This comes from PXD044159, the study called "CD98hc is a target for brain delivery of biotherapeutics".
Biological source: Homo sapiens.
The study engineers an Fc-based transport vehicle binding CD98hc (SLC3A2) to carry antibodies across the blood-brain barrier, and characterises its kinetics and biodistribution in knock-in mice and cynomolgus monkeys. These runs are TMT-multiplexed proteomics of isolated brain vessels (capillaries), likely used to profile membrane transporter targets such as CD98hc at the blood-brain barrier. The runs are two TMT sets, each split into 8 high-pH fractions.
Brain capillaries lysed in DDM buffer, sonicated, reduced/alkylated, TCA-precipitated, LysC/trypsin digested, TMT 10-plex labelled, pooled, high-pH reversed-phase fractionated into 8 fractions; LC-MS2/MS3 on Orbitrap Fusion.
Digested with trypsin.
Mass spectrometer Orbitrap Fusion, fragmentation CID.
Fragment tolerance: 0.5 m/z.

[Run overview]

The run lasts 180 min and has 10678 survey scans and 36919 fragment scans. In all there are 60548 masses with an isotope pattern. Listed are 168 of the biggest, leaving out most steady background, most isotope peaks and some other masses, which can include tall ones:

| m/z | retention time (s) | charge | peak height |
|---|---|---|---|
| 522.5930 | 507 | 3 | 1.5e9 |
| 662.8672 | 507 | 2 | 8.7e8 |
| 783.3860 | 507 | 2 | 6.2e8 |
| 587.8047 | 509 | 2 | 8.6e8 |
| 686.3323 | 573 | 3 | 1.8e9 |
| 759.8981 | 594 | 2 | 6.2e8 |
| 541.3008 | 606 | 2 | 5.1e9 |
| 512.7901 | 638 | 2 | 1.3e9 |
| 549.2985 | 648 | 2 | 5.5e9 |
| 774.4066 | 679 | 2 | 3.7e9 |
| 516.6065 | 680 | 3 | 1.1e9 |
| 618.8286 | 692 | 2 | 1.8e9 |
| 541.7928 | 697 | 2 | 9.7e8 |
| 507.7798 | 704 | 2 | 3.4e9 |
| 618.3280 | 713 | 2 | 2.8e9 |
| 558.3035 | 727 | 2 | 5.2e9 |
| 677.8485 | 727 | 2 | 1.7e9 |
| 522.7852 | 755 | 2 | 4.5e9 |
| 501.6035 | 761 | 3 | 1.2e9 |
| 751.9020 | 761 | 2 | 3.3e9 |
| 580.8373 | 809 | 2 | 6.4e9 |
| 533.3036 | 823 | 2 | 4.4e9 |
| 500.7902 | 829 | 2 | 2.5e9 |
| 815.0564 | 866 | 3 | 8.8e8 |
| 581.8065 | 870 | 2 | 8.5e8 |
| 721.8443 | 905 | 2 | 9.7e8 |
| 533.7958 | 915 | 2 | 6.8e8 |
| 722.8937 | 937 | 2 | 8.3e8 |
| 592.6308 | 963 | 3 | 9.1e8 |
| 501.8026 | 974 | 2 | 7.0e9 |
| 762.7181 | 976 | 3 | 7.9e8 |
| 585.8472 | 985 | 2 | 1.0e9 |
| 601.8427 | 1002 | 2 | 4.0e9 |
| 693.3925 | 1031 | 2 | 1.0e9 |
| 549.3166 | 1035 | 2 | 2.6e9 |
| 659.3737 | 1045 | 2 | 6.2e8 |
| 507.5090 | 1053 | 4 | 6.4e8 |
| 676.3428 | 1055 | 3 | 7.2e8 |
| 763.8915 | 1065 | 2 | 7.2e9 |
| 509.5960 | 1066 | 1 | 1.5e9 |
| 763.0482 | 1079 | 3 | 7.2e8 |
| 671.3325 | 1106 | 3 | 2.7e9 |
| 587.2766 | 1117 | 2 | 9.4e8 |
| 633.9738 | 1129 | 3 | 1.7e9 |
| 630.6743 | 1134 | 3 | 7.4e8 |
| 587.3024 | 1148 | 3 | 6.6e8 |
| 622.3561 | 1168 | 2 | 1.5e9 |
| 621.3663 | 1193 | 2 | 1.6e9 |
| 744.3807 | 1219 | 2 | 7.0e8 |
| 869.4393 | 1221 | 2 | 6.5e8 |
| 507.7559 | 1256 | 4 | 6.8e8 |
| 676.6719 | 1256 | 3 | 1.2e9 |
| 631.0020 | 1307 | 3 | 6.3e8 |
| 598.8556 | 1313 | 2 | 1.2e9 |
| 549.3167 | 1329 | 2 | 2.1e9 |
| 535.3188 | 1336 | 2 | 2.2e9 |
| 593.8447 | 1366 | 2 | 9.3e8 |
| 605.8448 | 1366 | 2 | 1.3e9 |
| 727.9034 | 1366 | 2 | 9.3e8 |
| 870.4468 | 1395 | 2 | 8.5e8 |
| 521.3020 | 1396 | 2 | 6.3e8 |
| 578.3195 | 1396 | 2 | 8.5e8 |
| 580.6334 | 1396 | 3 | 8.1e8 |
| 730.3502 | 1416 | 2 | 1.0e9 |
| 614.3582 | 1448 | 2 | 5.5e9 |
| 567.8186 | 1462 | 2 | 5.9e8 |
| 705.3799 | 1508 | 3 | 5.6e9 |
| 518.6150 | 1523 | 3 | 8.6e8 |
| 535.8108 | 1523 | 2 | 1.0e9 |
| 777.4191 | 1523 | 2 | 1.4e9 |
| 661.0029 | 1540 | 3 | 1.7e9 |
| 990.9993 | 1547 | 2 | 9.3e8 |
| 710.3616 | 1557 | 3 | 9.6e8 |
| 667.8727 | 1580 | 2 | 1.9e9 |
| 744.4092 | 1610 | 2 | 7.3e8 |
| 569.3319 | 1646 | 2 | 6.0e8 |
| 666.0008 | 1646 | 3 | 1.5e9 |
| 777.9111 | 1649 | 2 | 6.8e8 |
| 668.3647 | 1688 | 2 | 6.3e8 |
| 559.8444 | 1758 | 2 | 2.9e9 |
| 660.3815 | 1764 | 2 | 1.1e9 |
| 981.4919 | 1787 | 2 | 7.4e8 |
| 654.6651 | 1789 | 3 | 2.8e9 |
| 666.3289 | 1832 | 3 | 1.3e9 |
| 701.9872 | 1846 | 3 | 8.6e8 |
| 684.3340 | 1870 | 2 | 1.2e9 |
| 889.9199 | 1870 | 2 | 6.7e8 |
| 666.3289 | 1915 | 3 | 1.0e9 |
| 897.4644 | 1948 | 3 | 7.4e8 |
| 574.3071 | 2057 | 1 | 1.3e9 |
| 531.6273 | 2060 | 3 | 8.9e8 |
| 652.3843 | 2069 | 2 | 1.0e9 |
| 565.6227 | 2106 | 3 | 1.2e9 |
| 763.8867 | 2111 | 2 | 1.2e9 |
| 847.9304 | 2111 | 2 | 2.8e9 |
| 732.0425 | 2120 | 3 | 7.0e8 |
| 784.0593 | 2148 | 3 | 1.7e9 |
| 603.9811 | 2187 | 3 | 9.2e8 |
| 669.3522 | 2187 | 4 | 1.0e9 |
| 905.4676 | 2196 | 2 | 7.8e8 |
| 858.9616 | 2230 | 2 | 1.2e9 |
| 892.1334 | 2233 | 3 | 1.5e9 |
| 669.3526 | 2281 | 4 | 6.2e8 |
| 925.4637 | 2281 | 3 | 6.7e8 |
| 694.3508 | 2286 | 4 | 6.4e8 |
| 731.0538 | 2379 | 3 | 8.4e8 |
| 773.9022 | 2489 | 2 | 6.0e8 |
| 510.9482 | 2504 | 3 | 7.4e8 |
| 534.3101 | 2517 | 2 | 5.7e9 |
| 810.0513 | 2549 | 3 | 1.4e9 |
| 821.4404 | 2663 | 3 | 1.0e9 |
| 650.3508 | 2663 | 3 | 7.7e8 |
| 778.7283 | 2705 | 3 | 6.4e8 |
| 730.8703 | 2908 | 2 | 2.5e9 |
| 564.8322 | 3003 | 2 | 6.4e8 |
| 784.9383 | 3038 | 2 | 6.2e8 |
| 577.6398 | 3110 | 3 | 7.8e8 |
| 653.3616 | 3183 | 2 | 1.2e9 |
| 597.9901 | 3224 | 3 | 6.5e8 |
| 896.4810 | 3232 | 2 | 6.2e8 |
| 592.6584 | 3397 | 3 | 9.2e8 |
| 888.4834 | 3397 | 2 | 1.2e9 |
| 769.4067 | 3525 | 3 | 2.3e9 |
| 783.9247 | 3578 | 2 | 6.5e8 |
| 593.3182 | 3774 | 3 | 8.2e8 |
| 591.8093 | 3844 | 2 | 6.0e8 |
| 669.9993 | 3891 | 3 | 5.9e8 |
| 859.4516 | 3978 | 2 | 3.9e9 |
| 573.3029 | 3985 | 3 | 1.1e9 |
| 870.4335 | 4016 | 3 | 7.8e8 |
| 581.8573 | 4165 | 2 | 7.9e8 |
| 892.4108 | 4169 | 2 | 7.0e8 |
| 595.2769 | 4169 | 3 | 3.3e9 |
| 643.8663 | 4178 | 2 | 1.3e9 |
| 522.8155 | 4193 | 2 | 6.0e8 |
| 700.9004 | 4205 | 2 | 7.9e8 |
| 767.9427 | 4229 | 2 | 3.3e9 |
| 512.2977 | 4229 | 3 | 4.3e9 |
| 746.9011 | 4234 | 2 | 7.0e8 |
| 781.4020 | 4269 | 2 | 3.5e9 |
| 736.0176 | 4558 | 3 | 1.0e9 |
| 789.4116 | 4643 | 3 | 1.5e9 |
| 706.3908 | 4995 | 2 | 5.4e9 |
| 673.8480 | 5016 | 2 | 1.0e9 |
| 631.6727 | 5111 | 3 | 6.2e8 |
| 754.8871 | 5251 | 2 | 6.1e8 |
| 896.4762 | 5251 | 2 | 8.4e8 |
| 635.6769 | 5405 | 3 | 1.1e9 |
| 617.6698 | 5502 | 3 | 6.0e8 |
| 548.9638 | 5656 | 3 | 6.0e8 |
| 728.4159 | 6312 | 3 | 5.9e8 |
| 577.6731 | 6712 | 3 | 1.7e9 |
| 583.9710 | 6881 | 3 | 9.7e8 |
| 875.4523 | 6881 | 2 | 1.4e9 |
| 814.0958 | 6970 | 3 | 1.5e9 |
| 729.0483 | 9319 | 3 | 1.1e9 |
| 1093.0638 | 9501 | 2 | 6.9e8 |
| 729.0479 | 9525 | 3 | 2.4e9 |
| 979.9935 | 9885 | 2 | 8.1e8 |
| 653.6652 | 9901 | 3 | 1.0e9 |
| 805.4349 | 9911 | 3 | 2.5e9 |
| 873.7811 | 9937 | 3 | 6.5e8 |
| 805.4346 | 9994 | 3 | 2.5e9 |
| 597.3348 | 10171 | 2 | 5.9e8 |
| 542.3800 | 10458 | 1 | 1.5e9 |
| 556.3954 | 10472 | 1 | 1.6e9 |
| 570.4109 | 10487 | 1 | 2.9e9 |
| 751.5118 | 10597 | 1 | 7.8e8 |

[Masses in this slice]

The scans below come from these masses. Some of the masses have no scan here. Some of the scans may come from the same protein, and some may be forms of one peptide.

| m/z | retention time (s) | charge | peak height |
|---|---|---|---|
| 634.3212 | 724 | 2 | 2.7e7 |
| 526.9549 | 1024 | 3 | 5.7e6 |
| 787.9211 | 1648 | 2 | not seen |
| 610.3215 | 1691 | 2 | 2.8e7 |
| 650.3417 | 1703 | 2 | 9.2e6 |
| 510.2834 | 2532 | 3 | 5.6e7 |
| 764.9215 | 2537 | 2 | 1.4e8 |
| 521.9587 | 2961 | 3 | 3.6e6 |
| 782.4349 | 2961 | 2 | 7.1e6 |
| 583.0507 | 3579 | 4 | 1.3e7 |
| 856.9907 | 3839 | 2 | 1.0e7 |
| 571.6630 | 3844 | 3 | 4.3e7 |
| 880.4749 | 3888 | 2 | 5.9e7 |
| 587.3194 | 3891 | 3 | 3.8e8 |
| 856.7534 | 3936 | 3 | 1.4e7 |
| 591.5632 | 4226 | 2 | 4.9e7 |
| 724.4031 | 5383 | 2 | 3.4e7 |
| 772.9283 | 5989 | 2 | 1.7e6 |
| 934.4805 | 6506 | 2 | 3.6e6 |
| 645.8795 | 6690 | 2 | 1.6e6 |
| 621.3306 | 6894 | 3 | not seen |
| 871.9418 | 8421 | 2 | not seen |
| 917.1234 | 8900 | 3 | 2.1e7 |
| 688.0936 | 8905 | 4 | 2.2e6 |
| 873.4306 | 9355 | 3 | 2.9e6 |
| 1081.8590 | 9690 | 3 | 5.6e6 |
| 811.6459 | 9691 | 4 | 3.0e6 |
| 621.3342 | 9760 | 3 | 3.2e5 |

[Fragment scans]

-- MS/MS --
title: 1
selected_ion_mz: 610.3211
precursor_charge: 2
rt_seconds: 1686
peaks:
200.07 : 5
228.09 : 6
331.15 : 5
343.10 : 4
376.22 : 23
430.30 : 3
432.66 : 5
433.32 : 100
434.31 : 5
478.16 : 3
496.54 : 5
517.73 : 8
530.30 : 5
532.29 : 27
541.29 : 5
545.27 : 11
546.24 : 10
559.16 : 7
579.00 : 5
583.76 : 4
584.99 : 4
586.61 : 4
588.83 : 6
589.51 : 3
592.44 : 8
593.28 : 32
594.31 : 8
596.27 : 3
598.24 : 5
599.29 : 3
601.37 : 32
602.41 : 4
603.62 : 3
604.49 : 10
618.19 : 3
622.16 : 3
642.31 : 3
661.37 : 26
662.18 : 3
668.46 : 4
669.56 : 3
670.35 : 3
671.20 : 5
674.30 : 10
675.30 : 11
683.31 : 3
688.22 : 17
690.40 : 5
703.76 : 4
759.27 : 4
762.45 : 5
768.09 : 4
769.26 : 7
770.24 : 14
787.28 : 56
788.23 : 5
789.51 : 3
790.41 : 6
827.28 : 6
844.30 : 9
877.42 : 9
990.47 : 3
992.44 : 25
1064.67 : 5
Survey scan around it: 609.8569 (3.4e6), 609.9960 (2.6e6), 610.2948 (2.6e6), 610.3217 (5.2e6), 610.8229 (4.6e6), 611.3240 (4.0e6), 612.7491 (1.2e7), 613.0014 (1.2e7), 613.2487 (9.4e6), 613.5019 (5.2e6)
Best match: NIDSEEVGK[TMT6plex]
Confidence in the match: confident, 99%
Could also be: none close
Protein: Collagen alpha-3(VI) chain (COL6A3, P12111)
Assigned peaks: a_2 = 200.07, b_2 = 228.09, y_4^2 = 331.15, b_3 = 343.10, y_1 = 376.22, y_2 = 433.32, y_2 M+1 = 434.31, y_3 = 532.29, b_5 = 559.16, parent-H2O^2 = 601.37, y_4 = 661.37, y_4 M+1 = 662.18, b_6-NH3 = 671.20, b_6 = 688.22, a_7 = 759.27, b_7-H2O = 769.26, b_7-NH3 = 770.24, b_7 = 787.28, b_7 M+1 = 788.23, y_5 = 790.41, b_8-NH3 = 827.28, b_8 = 844.30, y_6 = 877.42, y_7 = 992.44

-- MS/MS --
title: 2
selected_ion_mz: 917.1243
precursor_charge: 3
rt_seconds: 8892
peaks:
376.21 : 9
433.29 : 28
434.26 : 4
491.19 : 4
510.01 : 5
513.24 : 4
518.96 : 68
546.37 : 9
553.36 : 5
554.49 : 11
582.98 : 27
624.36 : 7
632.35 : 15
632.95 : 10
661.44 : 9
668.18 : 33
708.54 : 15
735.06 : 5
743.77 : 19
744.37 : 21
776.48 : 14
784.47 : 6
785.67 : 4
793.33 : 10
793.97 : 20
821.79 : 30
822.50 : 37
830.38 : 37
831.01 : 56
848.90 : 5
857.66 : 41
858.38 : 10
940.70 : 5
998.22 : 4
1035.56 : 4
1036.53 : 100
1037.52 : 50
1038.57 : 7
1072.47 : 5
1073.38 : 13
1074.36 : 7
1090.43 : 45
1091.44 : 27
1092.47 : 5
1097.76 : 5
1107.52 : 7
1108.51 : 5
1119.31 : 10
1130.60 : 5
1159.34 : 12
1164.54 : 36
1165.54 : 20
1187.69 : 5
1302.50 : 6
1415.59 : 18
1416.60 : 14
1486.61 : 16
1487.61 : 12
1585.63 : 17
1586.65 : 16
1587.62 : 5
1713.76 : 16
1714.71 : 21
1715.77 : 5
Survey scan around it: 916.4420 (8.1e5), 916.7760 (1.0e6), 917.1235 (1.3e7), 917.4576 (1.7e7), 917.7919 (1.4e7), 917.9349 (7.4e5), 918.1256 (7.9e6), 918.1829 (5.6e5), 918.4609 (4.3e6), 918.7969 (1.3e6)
Best match: NIGDINQDGYPDIAVGAPYDDLGK[TMT6plex]
Confidence in the match: confident, 99%
Could also be: none close
Protein: Integrin alpha-6 (ITGA6, P23229)
Assigned peaks: y_1 = 376.21, y_2 = 433.29, y_2 M+1 = 434.26, b_5 = 513.24, y_7^2 = 518.96, y_3 = 546.37, y_8^2 = 554.49, y_9^2 = 582.98, y_10^2 = 632.35, y_4 = 661.44, y_11^2 = 668.18, b_13^2 = 708.54, b_14^2 = 743.77, y_5 = 776.48, b_15-H2O^2 = 784.47, b_15^2 = 793.33, b_16^2 = 821.79, y_14^2 = 830.38, b_17^2 = 857.66, y_16^2 = 940.70, y_17^2 = 998.22, y_7 = 1036.53, y_7 M+1 = 1037.52, b_10-H2O = 1072.47, b_10-NH3 = 1073.38, b_10-NH3 M+1 = 1074.36, b_10 = 1090.43, b_10 M+1 = 1091.44, y_8 = 1107.52, y_8 M+1 = 1108.51, y_19^2 = 1119.31, b_22^2 = 1159.34, y_9 = 1164.54, y_9 M+1 = 1165.54, b_23^2 = 1187.69, b_12 = 1302.50, b_13 = 1415.59, b_13 M+1 = 1416.60, b_14 = 1486.61, b_14 M+1 = 1487.61, b_15 = 1585.63, b_15 M+1 = 1586.65, b_17 = 1713.76, b_17 M+1 = 1714.71

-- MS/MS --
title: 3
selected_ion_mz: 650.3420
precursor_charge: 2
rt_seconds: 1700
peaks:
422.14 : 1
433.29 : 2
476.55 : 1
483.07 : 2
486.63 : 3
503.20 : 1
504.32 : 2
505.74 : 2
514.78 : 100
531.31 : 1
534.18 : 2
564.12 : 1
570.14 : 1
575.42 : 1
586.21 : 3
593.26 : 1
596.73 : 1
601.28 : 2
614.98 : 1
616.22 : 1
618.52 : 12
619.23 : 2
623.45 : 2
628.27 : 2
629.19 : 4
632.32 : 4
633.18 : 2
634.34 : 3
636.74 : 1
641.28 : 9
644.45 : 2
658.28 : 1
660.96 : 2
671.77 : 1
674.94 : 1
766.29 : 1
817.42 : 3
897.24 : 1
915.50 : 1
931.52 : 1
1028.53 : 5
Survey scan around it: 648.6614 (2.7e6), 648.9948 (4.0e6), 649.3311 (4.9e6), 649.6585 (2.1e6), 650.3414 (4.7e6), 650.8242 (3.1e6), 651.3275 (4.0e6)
Best match: DGVPGGPGETGK[TMT6plex]
Confidence in the match: confident, 99%
Could also be: none close
Protein: Collagen alpha-3(VI) chain (COL6A3, P12111)
Assigned peaks: y_2 = 433.29, b_6 = 483.07, y_9^2 = 514.78, parent-H2O^2 = 641.28, y_6 = 817.42, y_9 = 1028.53

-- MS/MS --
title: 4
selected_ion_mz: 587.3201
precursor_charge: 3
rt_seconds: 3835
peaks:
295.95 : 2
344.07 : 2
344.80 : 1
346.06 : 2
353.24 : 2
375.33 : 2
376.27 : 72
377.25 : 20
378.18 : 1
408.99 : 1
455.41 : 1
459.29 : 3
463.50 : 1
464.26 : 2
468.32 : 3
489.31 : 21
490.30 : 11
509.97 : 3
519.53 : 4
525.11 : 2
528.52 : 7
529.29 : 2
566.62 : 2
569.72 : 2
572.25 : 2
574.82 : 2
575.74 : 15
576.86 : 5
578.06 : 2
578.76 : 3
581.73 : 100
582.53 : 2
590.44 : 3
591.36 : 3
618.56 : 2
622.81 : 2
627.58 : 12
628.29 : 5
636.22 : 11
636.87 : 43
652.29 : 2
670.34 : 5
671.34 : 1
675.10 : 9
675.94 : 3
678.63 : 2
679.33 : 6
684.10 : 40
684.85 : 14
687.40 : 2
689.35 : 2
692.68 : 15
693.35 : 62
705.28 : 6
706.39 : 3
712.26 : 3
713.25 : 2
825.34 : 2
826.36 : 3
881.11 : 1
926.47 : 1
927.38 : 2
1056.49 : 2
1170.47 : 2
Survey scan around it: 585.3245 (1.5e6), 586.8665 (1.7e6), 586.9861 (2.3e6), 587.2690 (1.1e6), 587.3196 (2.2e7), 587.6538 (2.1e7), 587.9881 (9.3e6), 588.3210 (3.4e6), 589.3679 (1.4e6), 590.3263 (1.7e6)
Best match: SQHPYVLTEDTLK[TMT6plex]
Confidence in the match: confident, 99%
Could also be: none close
Protein: Collagen alpha-3(VI) chain (COL6A3, P12111)
Assigned peaks: y_1 = 376.27, y_1 M+1 = 377.25, y_6-H2O^2 = 459.29, y_6^2 = 468.32, y_2 = 489.31, y_7^2 = 525.11, b_9^2 = 528.52, y_3 = 590.44, b_11-H2O^2 = 627.58, b_11^2 = 636.22, b_12-H2O^2 = 684.10, b_12^2 = 692.68, y_4 = 705.28, y_4 M+1 = 706.39, b_6 = 712.26, b_7 = 825.34

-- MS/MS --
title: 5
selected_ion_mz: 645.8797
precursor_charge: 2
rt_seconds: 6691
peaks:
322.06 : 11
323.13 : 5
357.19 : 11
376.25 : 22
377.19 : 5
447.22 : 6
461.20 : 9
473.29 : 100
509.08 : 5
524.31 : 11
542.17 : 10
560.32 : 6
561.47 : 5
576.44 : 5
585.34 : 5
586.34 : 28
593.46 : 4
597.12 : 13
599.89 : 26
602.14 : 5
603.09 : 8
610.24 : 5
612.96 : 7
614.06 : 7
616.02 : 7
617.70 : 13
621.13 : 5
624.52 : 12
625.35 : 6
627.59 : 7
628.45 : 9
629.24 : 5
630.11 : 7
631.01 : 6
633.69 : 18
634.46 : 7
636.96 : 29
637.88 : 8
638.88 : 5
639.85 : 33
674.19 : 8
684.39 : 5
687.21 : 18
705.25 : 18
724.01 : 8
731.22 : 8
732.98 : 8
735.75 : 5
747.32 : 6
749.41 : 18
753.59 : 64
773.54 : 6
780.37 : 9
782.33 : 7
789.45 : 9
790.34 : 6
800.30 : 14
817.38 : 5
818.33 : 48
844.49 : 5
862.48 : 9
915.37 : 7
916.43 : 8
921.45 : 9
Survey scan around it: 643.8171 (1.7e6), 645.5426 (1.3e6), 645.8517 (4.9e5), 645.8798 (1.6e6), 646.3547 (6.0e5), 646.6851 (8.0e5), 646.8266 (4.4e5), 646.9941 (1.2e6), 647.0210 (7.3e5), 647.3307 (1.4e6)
Best match: EIGELYLPK[TMT6plex]
Confidence in the match: confident, 99%
Could also be: none close
Protein: Alpha-1-antichymotrypsin (SERPINA3, P01011)
Assigned peaks: y_1 = 376.25, y_1 M+1 = 377.19, y_2 = 473.29, b_5 = 542.17, y_3 = 586.34, parent-H2O^2 = 636.96, b_6-H2O = 687.21, b_6 = 705.25, y_4 = 749.41, b_7-H2O = 800.30, b_7 = 818.33, y_5-H2O = 844.49, y_5 = 862.48, b_8 = 915.37

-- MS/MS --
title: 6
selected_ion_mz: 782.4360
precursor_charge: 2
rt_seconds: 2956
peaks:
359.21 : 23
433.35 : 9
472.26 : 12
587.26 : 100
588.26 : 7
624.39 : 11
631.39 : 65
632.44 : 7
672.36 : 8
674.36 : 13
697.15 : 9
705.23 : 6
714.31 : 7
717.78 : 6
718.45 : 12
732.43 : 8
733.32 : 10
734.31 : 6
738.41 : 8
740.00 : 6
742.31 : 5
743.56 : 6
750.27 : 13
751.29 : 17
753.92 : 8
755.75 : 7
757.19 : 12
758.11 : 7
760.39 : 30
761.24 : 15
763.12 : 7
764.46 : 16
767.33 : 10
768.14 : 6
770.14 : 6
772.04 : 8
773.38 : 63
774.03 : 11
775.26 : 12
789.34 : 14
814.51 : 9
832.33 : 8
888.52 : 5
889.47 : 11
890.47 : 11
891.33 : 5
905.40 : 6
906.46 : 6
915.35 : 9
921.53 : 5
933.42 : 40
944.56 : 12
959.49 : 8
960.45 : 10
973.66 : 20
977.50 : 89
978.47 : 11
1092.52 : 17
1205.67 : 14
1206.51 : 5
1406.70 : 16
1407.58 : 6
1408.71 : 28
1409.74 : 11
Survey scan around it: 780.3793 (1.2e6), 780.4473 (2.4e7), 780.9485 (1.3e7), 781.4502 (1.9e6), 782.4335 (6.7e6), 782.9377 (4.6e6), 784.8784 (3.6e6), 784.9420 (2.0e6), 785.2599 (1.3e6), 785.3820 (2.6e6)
Best match: [TMT6plex]-ELDSTGTPTGK[TMT6plex]
Confidence in the match: confident, 99%
Could also be: none close
Protein: Cadherin-5 (CDH5, P33151)
Assigned peaks: b_1 = 359.21, y_2 = 433.35, b_2 = 472.26, b_3 = 587.26, b_3 M+1 = 588.26, y_4 = 631.39, y_4 M+1 = 632.44, b_4 = 674.36, y_5-H2O = 714.31, y_5 = 732.43, parent-H2O^2 = 773.38, b_5 = 775.26, y_6 = 789.34, b_6 = 832.33, y_7 = 890.47, y_7 M+1 = 891.33, a_7 = 905.40, b_7-H2O = 915.35, b_7 = 933.42, y_8-H2O = 959.49, y_8-NH3 = 960.45, y_8 = 977.50, y_8 M+1 = 978.47, y_9 = 1092.52, y_10 = 1205.67, y_10 M+1 = 1206.51

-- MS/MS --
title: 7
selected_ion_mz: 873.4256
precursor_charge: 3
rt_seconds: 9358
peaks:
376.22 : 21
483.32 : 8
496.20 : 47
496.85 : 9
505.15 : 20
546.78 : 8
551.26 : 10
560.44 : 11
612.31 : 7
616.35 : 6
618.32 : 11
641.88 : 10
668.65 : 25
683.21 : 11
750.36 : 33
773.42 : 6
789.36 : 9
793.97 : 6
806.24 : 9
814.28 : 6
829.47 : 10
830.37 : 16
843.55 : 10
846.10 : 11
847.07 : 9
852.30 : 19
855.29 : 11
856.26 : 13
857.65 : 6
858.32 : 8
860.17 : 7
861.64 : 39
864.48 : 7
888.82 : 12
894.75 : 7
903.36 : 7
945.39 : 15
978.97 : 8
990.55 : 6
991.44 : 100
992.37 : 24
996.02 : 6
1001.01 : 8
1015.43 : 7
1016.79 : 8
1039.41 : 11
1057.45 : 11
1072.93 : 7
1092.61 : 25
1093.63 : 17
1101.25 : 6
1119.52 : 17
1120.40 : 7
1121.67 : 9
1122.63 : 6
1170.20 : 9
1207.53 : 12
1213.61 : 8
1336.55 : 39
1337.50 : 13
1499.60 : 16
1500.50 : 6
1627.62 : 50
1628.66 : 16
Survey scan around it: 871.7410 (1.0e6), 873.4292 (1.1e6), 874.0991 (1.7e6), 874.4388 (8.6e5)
Best match: [TMT6plex]-GPVEAFDFDEYQPEM[Oxidation]LEK[TMT6plex]
Confidence in the match: leaning, 75%
Could also be: [TMT6plex]-GPVEAFDFDEYQP[Oxidation]EMLEK[TMT6plex] (doubtful, 20%)
Protein: Collagen alpha-3(VI) chain (COL6A3, P12111)
Assigned peaks, taking the likeliest candidate: y_1 = 376.22, b_3 = 483.32, y_6^2 = 496.20, y_2 = 505.15, b_8^2 = 546.78, y_7^2 = 560.44, b_4 = 612.31, y_3 = 618.32, y_8^2 = 641.88, b_10^2 = 668.65, b_5 = 683.21, b_11^2 = 750.36, b_12^2 = 814.28, b_6 = 830.37, y_12^2 = 894.75, b_7 = 945.39, y_6 = 991.44, y_6 M+1 = 992.37, b_15^2 = 1001.01, b_16^2 = 1057.45, b_8 = 1092.61, b_8 M+1 = 1093.63, y_7 = 1119.52, y_7 M+1 = 1120.40, b_9 = 1207.53, b_10 = 1336.55, b_10 M+1 = 1337.50, b_11 = 1499.60, b_11 M+1 = 1500.50, b_12 = 1627.62, b_12 M+1 = 1628.66

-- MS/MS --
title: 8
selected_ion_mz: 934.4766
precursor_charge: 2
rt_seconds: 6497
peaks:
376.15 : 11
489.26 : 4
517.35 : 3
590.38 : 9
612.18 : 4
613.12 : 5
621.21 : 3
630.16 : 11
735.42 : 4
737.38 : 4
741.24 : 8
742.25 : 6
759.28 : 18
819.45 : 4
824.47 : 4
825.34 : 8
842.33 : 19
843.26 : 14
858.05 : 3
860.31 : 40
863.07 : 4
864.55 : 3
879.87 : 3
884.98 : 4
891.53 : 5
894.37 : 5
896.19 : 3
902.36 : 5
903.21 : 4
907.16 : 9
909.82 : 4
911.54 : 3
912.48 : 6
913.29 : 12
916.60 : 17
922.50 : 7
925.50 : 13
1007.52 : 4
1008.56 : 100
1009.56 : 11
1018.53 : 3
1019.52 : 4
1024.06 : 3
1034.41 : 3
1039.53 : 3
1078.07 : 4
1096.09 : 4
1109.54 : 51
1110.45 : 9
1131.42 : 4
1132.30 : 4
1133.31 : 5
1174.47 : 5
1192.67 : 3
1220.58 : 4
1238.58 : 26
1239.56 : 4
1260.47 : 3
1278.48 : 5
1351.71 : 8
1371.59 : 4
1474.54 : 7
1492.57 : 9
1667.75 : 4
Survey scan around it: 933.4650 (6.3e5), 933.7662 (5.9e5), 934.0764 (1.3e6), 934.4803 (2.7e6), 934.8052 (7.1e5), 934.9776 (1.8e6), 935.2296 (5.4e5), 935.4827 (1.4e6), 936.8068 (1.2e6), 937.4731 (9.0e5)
Best match: DTGENLETPSSFTIK[TMT6plex]
Confidence in the match: confident, 99%
Could also be: none close
Protein: Cadherin-5 (CDH5, P33151)
Assigned peaks: y_1 = 376.15, y_2 = 489.26, y_3 = 590.38, b_6-H2O = 612.18, b_6-NH3 = 613.12, b_6 = 630.16, y_4 = 737.38, b_7-H2O = 741.24, b_7 = 759.28, y_5 = 824.47, b_8-H2O = 842.33, b_8 = 860.31, y_6-NH3 = 894.37, y_6 = 911.54, parent-H2O^2 = 925.50, y_7 = 1008.56, y_7 M+1 = 1009.56, y_8 = 1109.54, y_8 M+1 = 1110.45, b_11 = 1131.42, y_9-H2O = 1220.58, y_9 = 1238.58, y_9 M+1 = 1239.56, b_12-H2O = 1260.47, b_12 = 1278.48, y_10 = 1351.71, b_14-H2O = 1474.54, b_14 = 1492.57

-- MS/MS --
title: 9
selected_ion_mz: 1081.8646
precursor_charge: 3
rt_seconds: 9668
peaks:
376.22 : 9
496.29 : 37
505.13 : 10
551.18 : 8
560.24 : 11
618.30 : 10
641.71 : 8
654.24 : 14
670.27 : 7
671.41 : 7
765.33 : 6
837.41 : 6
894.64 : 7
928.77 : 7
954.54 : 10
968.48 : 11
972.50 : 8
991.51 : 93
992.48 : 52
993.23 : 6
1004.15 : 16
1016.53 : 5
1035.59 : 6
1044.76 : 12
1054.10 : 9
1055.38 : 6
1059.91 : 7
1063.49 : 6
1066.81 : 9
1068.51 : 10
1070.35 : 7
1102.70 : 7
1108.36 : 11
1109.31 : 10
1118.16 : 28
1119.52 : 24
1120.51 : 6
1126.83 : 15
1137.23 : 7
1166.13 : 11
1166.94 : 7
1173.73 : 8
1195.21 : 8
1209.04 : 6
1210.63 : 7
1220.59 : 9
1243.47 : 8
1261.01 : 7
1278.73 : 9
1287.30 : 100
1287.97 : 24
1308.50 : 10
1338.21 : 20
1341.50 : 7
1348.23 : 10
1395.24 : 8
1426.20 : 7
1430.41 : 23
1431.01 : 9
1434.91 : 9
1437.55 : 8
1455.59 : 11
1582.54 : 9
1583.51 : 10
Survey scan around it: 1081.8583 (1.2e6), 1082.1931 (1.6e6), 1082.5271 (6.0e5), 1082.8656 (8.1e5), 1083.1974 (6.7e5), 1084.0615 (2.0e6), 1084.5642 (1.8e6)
Best match: VSVVANTPSGPVEAFDFDEYQPEM[Oxidation]LEK[TMT6plex]
Confidence in the match: fairly confident, 95%
Could also be: none close
Protein: Collagen alpha-3(VI) chain (COL6A3, P12111)
Assigned peaks: y_1 = 376.22, y_6^2 = 496.29, y_2 = 505.13, y_7^2 = 560.24, y_3 = 618.30, y_8^2 = 641.71, b_7-NH3 = 654.24, y_4 = 765.33, y_13^2 = 968.48, b_19-H2O^2 = 972.50, y_6 = 991.51, y_6 M+1 = 992.48, y_14^2 = 1004.15, b_20-H2O^2 = 1054.10, y_15^2 = 1068.51, b_12 = 1108.36, y_16^2 or b_21-H2O^2 = 1118.16, y_7 = 1119.52, y_7 M+1 = 1120.51, b_21^2 = 1126.83, y_18^2 = 1195.21, y_20^2 = 1287.30, b_14 = 1308.50, y_23^2 = 1430.41, b_26^2 = 1434.91, b_15-H2O = 1437.55, b_15 = 1455.59

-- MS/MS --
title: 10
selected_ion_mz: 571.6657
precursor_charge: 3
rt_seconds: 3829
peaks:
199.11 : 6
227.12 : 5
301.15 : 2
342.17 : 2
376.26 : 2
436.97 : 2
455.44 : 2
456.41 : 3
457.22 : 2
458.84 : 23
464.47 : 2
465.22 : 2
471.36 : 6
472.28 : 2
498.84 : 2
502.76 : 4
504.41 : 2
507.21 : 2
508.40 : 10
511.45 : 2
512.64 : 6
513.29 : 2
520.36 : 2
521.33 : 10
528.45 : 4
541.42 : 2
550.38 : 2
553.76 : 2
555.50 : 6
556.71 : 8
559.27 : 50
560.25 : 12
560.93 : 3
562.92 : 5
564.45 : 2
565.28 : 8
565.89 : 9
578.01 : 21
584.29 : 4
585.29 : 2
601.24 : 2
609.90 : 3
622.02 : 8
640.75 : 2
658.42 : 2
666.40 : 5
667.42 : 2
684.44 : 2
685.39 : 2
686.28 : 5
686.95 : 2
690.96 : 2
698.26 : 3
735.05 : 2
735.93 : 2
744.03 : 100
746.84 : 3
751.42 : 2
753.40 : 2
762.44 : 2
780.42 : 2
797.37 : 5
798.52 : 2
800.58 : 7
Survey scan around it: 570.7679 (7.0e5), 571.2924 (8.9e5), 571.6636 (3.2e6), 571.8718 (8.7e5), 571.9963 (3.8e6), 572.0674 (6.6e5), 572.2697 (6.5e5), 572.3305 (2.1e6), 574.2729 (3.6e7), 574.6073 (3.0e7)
Best match: IIDELNVK[TMT6plex]PEGTR
Confidence in the match: confident, 99%
Could also be: none close
Protein: Collagen alpha-3(VI) chain (COL6A3, P12111)
Assigned peaks: a_2 = 199.11, b_2 = 227.12, y_6^2 = 458.84, b_4 = 471.36, b_4 M+1 = 472.28, y_7^2 = 508.40, y_5 = 559.27, y_5 M+1 = 560.25, y_8^2 = 565.28, b_8^2 = 578.01, b_5 = 584.29, y_9^2 = 622.02, b_10^2 = 690.96, b_6 = 698.26, y_11^2 = 744.03, b_7 = 797.37, b_7 M+1 = 798.52, y_12^2 = 800.58

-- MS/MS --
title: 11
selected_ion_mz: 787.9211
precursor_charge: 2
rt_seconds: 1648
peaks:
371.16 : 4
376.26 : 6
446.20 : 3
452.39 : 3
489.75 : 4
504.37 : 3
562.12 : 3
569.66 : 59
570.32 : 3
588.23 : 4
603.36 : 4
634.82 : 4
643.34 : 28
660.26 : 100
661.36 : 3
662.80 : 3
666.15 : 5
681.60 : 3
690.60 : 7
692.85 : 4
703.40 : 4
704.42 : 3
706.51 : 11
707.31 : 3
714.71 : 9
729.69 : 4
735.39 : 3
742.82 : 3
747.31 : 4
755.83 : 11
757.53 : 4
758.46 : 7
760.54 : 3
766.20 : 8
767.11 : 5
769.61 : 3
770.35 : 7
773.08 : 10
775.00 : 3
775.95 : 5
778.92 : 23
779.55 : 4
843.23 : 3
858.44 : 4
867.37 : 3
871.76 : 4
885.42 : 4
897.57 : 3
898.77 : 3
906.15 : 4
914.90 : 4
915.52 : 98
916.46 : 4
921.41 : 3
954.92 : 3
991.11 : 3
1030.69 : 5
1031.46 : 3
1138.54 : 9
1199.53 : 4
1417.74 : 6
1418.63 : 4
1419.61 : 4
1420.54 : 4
Best match: SSDRVDGPASNLK[TMT6plex]
Confidence in the match: confident, 99%
Could also be: none close
Protein: Collagen alpha-3(VI) chain (COL6A3, P12111)
Assigned peaks: y_1 = 376.26, b_4 = 446.20, y_3 = 603.36, b_6-NH3 or y_10^2 = 643.34, b_6 = 660.26, b_6 M+1 = 661.36, y_4 = 690.60, parent-H2O^2 = 778.92, y_6 = 858.44, b_9-H2O = 867.37, b_9 = 885.42, y_7-H2O = 897.57, y_7 = 915.52, y_7 M+1 = 916.46, y_8 = 1030.69, b_12 = 1199.53

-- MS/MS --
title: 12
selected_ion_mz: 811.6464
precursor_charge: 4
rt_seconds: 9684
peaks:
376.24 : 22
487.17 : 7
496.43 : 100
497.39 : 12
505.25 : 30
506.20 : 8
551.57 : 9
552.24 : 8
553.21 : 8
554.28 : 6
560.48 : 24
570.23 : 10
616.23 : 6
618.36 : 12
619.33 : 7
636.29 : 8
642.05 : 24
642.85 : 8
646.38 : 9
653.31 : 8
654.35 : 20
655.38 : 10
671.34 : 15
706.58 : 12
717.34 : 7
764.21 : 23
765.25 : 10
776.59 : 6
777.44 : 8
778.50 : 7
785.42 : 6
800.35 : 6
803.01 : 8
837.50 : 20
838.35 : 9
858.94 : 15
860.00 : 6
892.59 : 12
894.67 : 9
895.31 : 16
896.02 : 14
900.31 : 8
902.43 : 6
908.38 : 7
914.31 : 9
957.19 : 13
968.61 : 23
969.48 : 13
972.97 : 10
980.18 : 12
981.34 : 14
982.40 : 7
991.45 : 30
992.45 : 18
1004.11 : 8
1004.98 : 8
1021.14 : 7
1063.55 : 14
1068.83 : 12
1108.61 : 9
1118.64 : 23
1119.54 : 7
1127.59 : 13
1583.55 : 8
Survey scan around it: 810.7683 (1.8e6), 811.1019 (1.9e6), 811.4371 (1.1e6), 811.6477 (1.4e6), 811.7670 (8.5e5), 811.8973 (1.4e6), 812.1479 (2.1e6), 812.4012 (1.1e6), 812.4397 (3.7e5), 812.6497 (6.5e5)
Same neutral mass as scan 9, in a different charge state and at about the same time. The peaks in common include scan 9's y_2, y_3, y_6^2, y_7^2, y_8^2, y_13^2, y_14^2 and y_15^2.
Best match: VSVVANTPSGPVEAFDFDEYQPEM[Oxidation]LEK[TMT6plex]
Confidence in the match: fairly confident, 85%
Could also be: VSVVANTPSGPVEAFDFDEYQP[Oxidation]EMLEK[TMT6plex] (doubtful, 15%)
Protein: Collagen alpha-3(VI) chain (COL6A3, P12111)
Assigned peaks, taking the likeliest candidate: y_1 = 376.24, y_6^2 = 496.43, y_2 = 505.25, y_2 M+1 = 506.20, b_6-H2O = 552.24, y_7^2 = 560.48, b_6 = 570.23, y_3 = 618.36, y_8^2 = 642.05, b_7-H2O = 653.31, b_7-NH3 = 654.35, b_7-NH3 M+1 = 655.38, b_7 = 671.34, y_9^2 = 706.58, y_11^2 or b_9-H2O = 837.50, y_13^2 = 968.61, b_19^2 = 981.34, y_6 or b_11-H2O = 991.45, y_14^2 = 1004.11, y_15^2 = 1068.83, b_12 = 1108.61

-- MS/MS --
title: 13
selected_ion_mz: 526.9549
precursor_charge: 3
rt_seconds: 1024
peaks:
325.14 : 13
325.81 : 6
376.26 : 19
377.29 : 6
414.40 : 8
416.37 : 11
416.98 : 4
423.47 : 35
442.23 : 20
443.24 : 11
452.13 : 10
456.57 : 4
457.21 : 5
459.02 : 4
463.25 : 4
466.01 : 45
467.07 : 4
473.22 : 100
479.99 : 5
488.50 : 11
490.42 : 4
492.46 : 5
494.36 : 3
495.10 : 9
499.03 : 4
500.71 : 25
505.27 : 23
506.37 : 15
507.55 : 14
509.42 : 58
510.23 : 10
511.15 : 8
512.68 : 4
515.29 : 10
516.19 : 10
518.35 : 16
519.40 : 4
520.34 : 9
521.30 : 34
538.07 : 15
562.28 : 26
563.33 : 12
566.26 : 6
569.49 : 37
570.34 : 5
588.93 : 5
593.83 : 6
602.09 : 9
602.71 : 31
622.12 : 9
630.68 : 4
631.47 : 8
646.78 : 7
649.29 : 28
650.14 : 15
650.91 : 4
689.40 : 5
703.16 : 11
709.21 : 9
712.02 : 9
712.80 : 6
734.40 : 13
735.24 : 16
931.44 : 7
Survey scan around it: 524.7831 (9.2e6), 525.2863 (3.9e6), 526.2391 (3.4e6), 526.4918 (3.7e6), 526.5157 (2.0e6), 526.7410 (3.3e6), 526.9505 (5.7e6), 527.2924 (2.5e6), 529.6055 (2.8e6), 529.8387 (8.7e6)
Best match: SVHNGAPAPVSGEK[TMT6plex]
Confidence in the match: confident, 99%
Could also be: none close
Protein: Collagen alpha-3(VI) chain (COL6A3, P12111)
Assigned peaks: y_4^2 = 325.14, y_1 = 376.26, y_1 M+1 = 377.29, b_9^2 = 416.37, y_6^2 = 423.47, b_10^2 = 466.01, b_5 = 495.10, y_2 = 505.27, b_11^2 = 509.42, parent-H2O^3 = 521.30, b_12^2 = 538.07, y_3 = 562.28, y_3 M+1 = 563.33, b_6 = 566.26, b_13^2 = 602.71, y_4 = 649.29, y_4 M+1 = 650.14, b_8 = 734.40

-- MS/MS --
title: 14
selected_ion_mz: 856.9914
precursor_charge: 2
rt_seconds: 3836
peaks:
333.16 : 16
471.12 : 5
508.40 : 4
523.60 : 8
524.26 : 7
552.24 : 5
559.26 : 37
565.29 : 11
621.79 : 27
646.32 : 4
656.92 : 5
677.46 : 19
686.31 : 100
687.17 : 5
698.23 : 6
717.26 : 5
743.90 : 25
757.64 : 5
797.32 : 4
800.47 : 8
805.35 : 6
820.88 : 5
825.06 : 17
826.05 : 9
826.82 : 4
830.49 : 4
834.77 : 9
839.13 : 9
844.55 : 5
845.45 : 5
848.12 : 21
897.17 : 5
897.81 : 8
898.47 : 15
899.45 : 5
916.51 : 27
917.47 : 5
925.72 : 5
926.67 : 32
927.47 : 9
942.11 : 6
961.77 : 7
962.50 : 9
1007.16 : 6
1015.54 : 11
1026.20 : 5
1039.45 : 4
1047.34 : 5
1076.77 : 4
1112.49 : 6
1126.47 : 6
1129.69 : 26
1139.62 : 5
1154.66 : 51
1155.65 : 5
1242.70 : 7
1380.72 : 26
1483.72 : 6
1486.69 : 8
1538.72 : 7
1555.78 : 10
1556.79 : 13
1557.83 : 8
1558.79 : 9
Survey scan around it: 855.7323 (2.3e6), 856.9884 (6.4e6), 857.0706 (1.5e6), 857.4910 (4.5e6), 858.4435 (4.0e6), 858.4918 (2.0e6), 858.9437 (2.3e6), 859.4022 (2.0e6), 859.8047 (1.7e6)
Same neutral mass as scan 10, in a different charge state and at about the same time. Recurring here: that scan's b_6, b_7, y_5, y_7^2, y_8^2, y_9^2, y_11^2 and y_12^2.
Best match: IIDELNVK[TMT6plex]PEGTR
Confidence in the match: confident, 99%
Could also be: none close
Protein: Collagen alpha-3(VI) chain (COL6A3, P12111)
Assigned peaks: y_3 = 333.16, b_4 = 471.12, y_7^2 = 508.40, y_5 = 559.26, y_8^2 = 565.29, y_9^2 = 621.79, y_10-H2O^2 = 677.46, y_10^2 = 686.31, b_6 = 698.23, y_11^2 = 743.90, b_7 = 797.32, y_12^2 = 800.47, parent-H2O^2 = 848.12, y_6-H2O = 898.47, y_6 = 916.51, y_6 M+1 = 917.47, y_7 = 1015.54, y_8 = 1129.69, b_8 = 1154.66, b_8 M+1 = 1155.65, y_9 = 1242.70, b_10 = 1380.72, y_11 = 1486.69, b_12 = 1538.72

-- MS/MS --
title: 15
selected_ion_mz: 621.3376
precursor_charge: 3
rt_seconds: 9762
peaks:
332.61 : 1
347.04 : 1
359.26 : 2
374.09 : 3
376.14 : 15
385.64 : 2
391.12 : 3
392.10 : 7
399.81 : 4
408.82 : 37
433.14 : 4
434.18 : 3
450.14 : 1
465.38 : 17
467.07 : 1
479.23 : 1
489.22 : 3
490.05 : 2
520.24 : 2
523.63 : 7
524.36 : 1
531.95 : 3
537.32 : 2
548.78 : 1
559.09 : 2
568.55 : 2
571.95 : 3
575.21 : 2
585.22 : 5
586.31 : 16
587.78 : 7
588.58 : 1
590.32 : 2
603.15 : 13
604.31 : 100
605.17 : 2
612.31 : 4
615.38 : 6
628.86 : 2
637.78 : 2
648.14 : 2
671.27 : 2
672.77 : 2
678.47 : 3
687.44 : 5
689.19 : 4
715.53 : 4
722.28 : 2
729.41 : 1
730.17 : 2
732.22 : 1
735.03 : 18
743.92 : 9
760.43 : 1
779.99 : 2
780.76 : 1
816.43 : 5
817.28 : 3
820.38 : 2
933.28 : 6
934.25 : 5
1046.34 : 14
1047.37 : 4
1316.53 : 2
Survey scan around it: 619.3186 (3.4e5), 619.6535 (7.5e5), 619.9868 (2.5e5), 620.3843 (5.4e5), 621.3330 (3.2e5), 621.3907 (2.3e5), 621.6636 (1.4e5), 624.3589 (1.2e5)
Best match: MEEVEAMLLPETLK[TMT6plex]
Confidence in the match: fairly confident, 90%
Could also be: none close
Protein: Alpha-1-antichymotrypsin (SERPINA3, P01011)
Assigned peaks: y_1 = 376.14, y_5^2 = 408.82, y_6^2 = 465.38, b_9^2 = 523.63, y_8^2 = 587.78, y_3 = 590.32, b_6 = 689.19, b_13-H2O^2 = 735.03, b_13^2 = 743.92, y_5 = 816.43, y_5 M+1 = 817.28, b_8 = 933.28, b_9 = 1046.34, b_9 M+1 = 1047.37

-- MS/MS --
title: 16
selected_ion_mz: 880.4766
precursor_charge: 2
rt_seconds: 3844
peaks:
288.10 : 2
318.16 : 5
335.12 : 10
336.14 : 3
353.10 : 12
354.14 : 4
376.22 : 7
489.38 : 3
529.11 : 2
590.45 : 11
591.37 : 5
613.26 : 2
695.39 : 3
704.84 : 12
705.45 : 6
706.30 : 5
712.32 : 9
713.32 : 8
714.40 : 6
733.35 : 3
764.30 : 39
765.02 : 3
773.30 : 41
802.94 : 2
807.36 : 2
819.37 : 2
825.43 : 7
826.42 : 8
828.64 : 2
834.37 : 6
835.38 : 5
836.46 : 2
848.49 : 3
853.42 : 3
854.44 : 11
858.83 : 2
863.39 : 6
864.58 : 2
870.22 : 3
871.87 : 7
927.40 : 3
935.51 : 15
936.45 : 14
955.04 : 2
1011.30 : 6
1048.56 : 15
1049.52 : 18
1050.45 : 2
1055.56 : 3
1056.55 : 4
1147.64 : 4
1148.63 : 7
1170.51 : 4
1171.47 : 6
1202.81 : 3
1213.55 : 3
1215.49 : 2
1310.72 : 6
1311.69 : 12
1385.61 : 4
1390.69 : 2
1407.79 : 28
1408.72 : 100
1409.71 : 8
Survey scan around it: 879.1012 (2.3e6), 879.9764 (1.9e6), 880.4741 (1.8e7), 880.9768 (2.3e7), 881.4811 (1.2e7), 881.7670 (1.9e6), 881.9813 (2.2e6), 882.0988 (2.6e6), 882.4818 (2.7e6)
The same neutral mass as scan 4, at another charge and at about the same time. The peaks in common include that scan's b_6, b_7, y_1, y_2, y_3 and y_4.
Best match: SQHPYVLTEDTLK[TMT6plex]
Confidence in the match: confident, 99%
Could also be: none close
Protein: Collagen alpha-3(VI) chain (COL6A3, P12111)
Assigned peaks: b_3-H2O = 335.12, b_3 = 353.10, b_3 M+1 = 354.14, y_1 = 376.22, y_2 = 489.38, y_3 = 590.45, y_3 M+1 = 591.37, b_5 = 613.26, y_10^2 = 704.84, y_4 = 705.45, b_6 = 712.32, y_11^2 = 773.30, b_7-H2O = 807.36, b_7 = 825.43, y_5 = 834.37, y_6 = 935.51, y_7 = 1048.56, b_9 = 1055.56, y_8 = 1147.64, b_10 = 1170.51, y_9 = 1310.72, y_10-NH3 = 1390.69, y_10 = 1407.79

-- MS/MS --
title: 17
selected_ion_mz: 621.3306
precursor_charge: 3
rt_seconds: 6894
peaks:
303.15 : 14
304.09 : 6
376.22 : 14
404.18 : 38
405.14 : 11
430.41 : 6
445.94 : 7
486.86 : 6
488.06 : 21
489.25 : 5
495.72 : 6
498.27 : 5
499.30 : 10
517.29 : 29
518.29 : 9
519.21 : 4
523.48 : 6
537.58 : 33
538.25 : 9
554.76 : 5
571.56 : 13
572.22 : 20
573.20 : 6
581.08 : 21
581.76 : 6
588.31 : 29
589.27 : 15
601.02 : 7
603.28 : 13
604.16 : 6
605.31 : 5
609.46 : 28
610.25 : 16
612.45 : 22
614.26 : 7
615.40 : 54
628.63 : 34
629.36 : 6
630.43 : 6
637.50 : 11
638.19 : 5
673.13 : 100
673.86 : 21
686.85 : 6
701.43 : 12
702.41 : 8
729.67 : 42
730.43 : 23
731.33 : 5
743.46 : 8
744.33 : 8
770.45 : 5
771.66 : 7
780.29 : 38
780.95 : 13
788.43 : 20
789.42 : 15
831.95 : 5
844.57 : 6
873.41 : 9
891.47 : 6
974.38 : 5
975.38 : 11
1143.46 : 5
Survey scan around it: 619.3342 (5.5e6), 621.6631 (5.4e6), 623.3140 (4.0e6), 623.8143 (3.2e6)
Best match: [TMT6plex]-SVEDAQ[Deamidated]DVSLALTQR
Confidence in the match: fairly confident, 85%
Could also be: [TMT6plex]-SVEDAQDVSLALTQR isolated at M+1 (doubtful, 5%)
Protein: Collagen alpha-3(VI) chain (COL6A3, P12111)
Assigned peaks, taking the likeliest candidate: y_2 = 303.15, y_3 = 404.18, y_3 M+1 = 405.14, b_7^2 = 488.06, y_4-H2O = 499.30, y_4 = 517.29, y_4 M+1 = 518.29, b_8^2 = 537.58, b_9-H2O^2 = 572.22, y_5 = 588.31, parent-H2O^3 = 615.40, b_11^2 = 673.13, y_6 = 701.43, b_12^2 = 729.67, y_7-H2O = 770.45, b_13^2 = 780.29, y_7 = 788.43, b_14^2 = 844.57, b_7 = 975.38, b_9-H2O = 1143.46

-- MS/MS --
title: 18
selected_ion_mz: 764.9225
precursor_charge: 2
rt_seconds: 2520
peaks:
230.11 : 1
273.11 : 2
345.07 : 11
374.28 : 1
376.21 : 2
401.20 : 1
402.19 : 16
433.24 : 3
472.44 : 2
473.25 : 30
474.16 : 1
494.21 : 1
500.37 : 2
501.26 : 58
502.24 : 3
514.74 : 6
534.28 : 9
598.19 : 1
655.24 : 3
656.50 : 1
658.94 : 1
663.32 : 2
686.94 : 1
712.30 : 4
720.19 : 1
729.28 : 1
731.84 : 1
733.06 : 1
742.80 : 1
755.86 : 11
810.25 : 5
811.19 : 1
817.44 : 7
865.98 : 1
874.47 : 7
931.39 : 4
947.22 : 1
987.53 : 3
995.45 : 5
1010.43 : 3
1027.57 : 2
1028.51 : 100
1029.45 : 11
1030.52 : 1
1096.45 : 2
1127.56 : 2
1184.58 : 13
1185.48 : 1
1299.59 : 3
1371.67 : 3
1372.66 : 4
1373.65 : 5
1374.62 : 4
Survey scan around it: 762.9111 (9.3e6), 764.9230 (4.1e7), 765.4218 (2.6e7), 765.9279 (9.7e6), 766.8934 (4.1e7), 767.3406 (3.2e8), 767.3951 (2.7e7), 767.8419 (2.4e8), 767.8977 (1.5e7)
Compared with scan 3, this peptide measures about 229.16 Da heavier. Shared peaks include that scan's y_2, y_6, y_9 and y_9^2. Moved by the same mass: that scan's b_6 to 712.30.
Best match: [TMT6plex]-DGVPGGPGETGK[TMT6plex]
Confidence in the match: confident, 99%
Could also be: none close
Protein: Collagen alpha-3(VI) chain (COL6A3, P12111)
Assigned peaks: b_1 = 345.07, y_1 = 376.21, b_2 = 402.19, y_2 = 433.24, a_3 = 473.25, b_3 = 501.26, b_3 M+1 = 502.24, y_9^2 = 514.74, y_3 = 534.28, b_5 = 655.24, y_4 = 663.32, b_6 = 712.30, parent-H2O^2 = 755.86, y_6 = 817.44, y_7 = 874.47, y_8 = 931.39, b_9 = 995.45, y_9-H2O = 1010.43, y_9 = 1028.51, y_9 M+1 = 1029.45, b_10 = 1096.45, y_11 = 1184.58, y_11 M+1 = 1185.48

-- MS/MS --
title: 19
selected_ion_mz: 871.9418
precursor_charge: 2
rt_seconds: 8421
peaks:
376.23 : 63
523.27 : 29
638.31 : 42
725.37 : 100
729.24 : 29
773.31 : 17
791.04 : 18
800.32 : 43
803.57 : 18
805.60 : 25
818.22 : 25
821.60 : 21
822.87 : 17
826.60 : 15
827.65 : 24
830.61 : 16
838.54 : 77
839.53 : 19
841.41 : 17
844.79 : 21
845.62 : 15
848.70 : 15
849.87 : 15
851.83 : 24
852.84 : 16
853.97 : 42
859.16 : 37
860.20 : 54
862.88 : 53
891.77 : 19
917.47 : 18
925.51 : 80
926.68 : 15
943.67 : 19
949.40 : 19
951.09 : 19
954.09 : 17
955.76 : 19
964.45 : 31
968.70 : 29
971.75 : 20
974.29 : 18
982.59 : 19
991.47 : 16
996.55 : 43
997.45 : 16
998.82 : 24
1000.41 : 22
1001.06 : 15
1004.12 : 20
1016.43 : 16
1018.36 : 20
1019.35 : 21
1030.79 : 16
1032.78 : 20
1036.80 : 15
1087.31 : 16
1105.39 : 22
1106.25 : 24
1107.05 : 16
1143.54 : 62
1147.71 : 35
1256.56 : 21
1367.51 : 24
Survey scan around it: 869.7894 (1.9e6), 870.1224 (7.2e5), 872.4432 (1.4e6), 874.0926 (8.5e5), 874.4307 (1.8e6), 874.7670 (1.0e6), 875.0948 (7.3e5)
Best match: ELDELM[Oxidation]ASLSDFK[TMT6plex]
Confidence in the match: confident, 99%
Could also be: none close
Protein: Paxillin (PXN, P49023)
Assigned peaks: y_1 = 376.23, y_2 = 523.27, y_3 = 638.31, y_4 = 725.37, b_6-H2O = 729.24, b_7-H2O = 800.32, b_7 = 818.22, y_5 = 838.54, y_5 M+1 = 839.53, parent-H2O^2 = 862.88, y_6 = 925.51, y_6 M+1 = 926.68, y_7 = 996.55, y_7 M+1 = 997.45, b_9-H2O = 1000.41, b_9 = 1018.36, b_10 = 1105.39, y_8 = 1143.54, y_9 = 1256.56, b_12 = 1367.51

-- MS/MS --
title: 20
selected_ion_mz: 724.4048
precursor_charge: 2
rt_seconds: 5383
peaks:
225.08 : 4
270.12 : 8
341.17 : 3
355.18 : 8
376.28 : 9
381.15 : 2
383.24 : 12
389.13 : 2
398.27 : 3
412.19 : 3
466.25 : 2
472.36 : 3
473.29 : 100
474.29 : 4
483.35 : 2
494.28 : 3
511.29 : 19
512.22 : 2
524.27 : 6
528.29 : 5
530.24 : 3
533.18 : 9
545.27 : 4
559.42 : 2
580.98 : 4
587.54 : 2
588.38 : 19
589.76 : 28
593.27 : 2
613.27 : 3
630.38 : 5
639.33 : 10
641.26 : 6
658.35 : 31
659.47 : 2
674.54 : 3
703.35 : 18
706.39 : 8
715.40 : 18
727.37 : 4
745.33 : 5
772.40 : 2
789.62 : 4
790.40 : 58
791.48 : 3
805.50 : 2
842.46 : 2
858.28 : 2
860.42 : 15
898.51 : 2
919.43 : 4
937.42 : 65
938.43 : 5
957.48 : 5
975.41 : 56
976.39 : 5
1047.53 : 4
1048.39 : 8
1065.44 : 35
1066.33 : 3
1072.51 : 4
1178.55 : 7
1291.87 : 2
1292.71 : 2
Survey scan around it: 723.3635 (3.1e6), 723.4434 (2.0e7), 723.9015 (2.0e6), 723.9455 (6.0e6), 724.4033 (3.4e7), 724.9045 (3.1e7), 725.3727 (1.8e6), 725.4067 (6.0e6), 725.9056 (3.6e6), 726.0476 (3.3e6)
Best match: VAVIQFSDDPK[TMT6plex]
Confidence in the match: confident, 99%
Could also be: none close
Protein: Collagen alpha-3(VI) chain (COL6A3, P12111)
Assigned peaks: b_3 = 270.12, a_4 = 355.18, y_1 = 376.28, b_4 = 383.24, y_2 = 473.29, y_2 M+1 = 474.29, b_5-NH3 = 494.28, b_5 = 511.29, b_5 M+1 = 512.22, y_7^2 = 533.18, y_3 = 588.38, y_8^2 = 589.76, y_9^2 = 639.33, b_6-NH3 = 641.26, b_6 = 658.35, b_6 M+1 = 659.47, y_4 = 703.35, parent-H2O^2 = 715.40, b_7-H2O = 727.37, b_7 = 745.33, y_5-H2O = 772.40, y_5 = 790.40, y_5 M+1 = 791.48, b_8-H2O = 842.46, b_8 = 860.42, y_6-H2O = 919.43, y_6 = 937.42, y_6 M+1 = 938.43, b_9-H2O = 957.48, b_9 = 975.41, b_9 M+1 = 976.39, y_7-H2O = 1047.53, y_7-NH3 = 1048.39, y_7 = 1065.44, y_7 M+1 = 1066.33, b_10 = 1072.51, y_8 = 1178.55

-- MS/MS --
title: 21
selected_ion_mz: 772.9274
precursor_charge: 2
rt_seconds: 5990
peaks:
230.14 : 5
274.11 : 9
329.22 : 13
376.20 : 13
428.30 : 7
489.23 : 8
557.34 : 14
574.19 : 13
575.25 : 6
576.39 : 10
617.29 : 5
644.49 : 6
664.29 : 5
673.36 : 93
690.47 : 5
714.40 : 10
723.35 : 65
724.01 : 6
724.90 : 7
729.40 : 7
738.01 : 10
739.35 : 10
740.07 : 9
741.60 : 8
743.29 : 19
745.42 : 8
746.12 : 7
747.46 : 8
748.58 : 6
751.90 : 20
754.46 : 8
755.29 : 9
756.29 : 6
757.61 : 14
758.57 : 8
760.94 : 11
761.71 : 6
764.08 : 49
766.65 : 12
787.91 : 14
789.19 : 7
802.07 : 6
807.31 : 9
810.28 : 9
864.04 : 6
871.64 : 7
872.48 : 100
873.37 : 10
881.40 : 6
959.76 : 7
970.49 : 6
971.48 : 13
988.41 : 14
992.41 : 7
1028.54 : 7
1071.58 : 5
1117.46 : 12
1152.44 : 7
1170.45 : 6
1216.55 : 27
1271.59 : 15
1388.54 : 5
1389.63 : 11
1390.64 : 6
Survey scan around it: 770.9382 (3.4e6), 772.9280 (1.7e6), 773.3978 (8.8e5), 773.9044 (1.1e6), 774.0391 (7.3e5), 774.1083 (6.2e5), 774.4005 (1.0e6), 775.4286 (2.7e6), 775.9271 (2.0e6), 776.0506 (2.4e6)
Best match: [TMT6plex]-VVESLDVGQDRV
Confidence in the match: confident, 99%
Could also be: none close
Protein: Collagen alpha-3(VI) chain (COL6A3, P12111)
Assigned peaks: y_2 = 274.11, b_1 = 329.22, b_2 = 428.30, b_3 = 557.34, y_5 = 574.19, y_5 M+1 = 575.25, y_6 = 673.36, b_11^2 = 714.40, a_5 = 729.40, b_5-H2O = 739.35, parent-H2O^2 = 764.08, b_6 = 872.48, b_6 M+1 = 873.37, y_9-H2O = 970.49, b_7 = 971.48, y_9 = 988.41, b_8 = 1028.54, y_10 = 1117.46, y_11 = 1216.55, b_10 = 1271.59

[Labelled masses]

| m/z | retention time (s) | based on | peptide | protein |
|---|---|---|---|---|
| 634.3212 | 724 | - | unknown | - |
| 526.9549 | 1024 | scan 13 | SVHNGAPAPVSGEK[TMT6plex] | COL6A3 |
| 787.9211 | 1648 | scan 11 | SSDRVDGPASNLK[TMT6plex] | COL6A3 |
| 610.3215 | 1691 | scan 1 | NIDSEEVGK[TMT6plex] | COL6A3 |
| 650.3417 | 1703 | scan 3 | DGVPGGPGETGK[TMT6plex] | COL6A3 |
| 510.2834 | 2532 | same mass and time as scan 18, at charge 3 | [TMT6plex]-DGVPGGPGETGK[TMT6plex] | COL6A3 |
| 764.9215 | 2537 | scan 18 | [TMT6plex]-DGVPGGPGETGK[TMT6plex] | COL6A3 |
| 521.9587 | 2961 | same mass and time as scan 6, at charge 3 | [TMT6plex]-ELDSTGTPTGK[TMT6plex] | CDH5 |
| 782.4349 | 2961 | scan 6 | [TMT6plex]-ELDSTGTPTGK[TMT6plex] | CDH5 |
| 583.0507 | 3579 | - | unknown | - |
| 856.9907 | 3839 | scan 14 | IIDELNVK[TMT6plex]PEGTR | COL6A3 |
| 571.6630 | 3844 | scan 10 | IIDELNVK[TMT6plex]PEGTR | COL6A3 |
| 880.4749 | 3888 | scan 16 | SQHPYVLTEDTLK[TMT6plex] | COL6A3 |
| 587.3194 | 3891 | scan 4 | SQHPYVLTEDTLK[TMT6plex] | COL6A3 |
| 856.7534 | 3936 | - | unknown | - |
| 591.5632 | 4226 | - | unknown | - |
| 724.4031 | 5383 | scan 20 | VAVIQFSDDPK[TMT6plex] | COL6A3 |
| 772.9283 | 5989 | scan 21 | [TMT6plex]-VVESLDVGQDRV | COL6A3 |
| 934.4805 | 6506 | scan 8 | DTGENLETPSSFTIK[TMT6plex] | CDH5 |
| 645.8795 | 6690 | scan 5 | EIGELYLPK[TMT6plex] | SERPINA3 |
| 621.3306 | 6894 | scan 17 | [TMT6plex]-SVEDAQ[Deamidated]DVSLALTQR | COL6A3 |
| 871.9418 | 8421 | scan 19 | ELDELM[Oxidation]ASLSDFK[TMT6plex] | PXN |
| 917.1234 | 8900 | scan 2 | NIGDINQDGYPDIAVGAPYDDLGK[TMT6plex] | ITGA6 |
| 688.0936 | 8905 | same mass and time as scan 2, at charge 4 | NIGDINQDGYPDIAVGAPYDDLGK[TMT6plex] | ITGA6 |
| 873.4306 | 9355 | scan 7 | [TMT6plex]-GPVEAFDFDEYQPEM[Oxidation]LEK[TMT6plex] (site uncertain) | COL6A3 |
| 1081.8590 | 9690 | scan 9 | VSVVANTPSGPVEAFDFDEYQPEM[Oxidation]LEK[TMT6plex] | COL6A3 |
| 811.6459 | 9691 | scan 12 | VSVVANTPSGPVEAFDFDEYQPEM[Oxidation]LEK[TMT6plex] (site uncertain) | COL6A3 |
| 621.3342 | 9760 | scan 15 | MEEVEAMLLPETLK[TMT6plex] | SERPINA3 |

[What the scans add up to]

- Scans 1, 3, 4, 7, 9, 10, 11, 12, 13, 14, 16, 17, 18, 20 and 21: 11 peptides of Collagen alpha-3(VI) chain (COL6A3, P12111). These scans cover residues 862-874, 952-964, 1015-1028, 1054-1065, 1271-1281, 1755-1769, 1780-1788, 1887-1913, 1919-1931 and 2185-2196 of its 3177 residues.
- Scans 5 and 15: 2 peptides of Alpha-1-antichymotrypsin (SERPINA3, P01011). These scans cover residues 284-297 and 307-315 of its 423 residues.
- Scans 6 and 8: 2 peptides of Cadherin-5 (CDH5, P33151). These scans cover residues 126-140 and 449-459 of its 784 residues.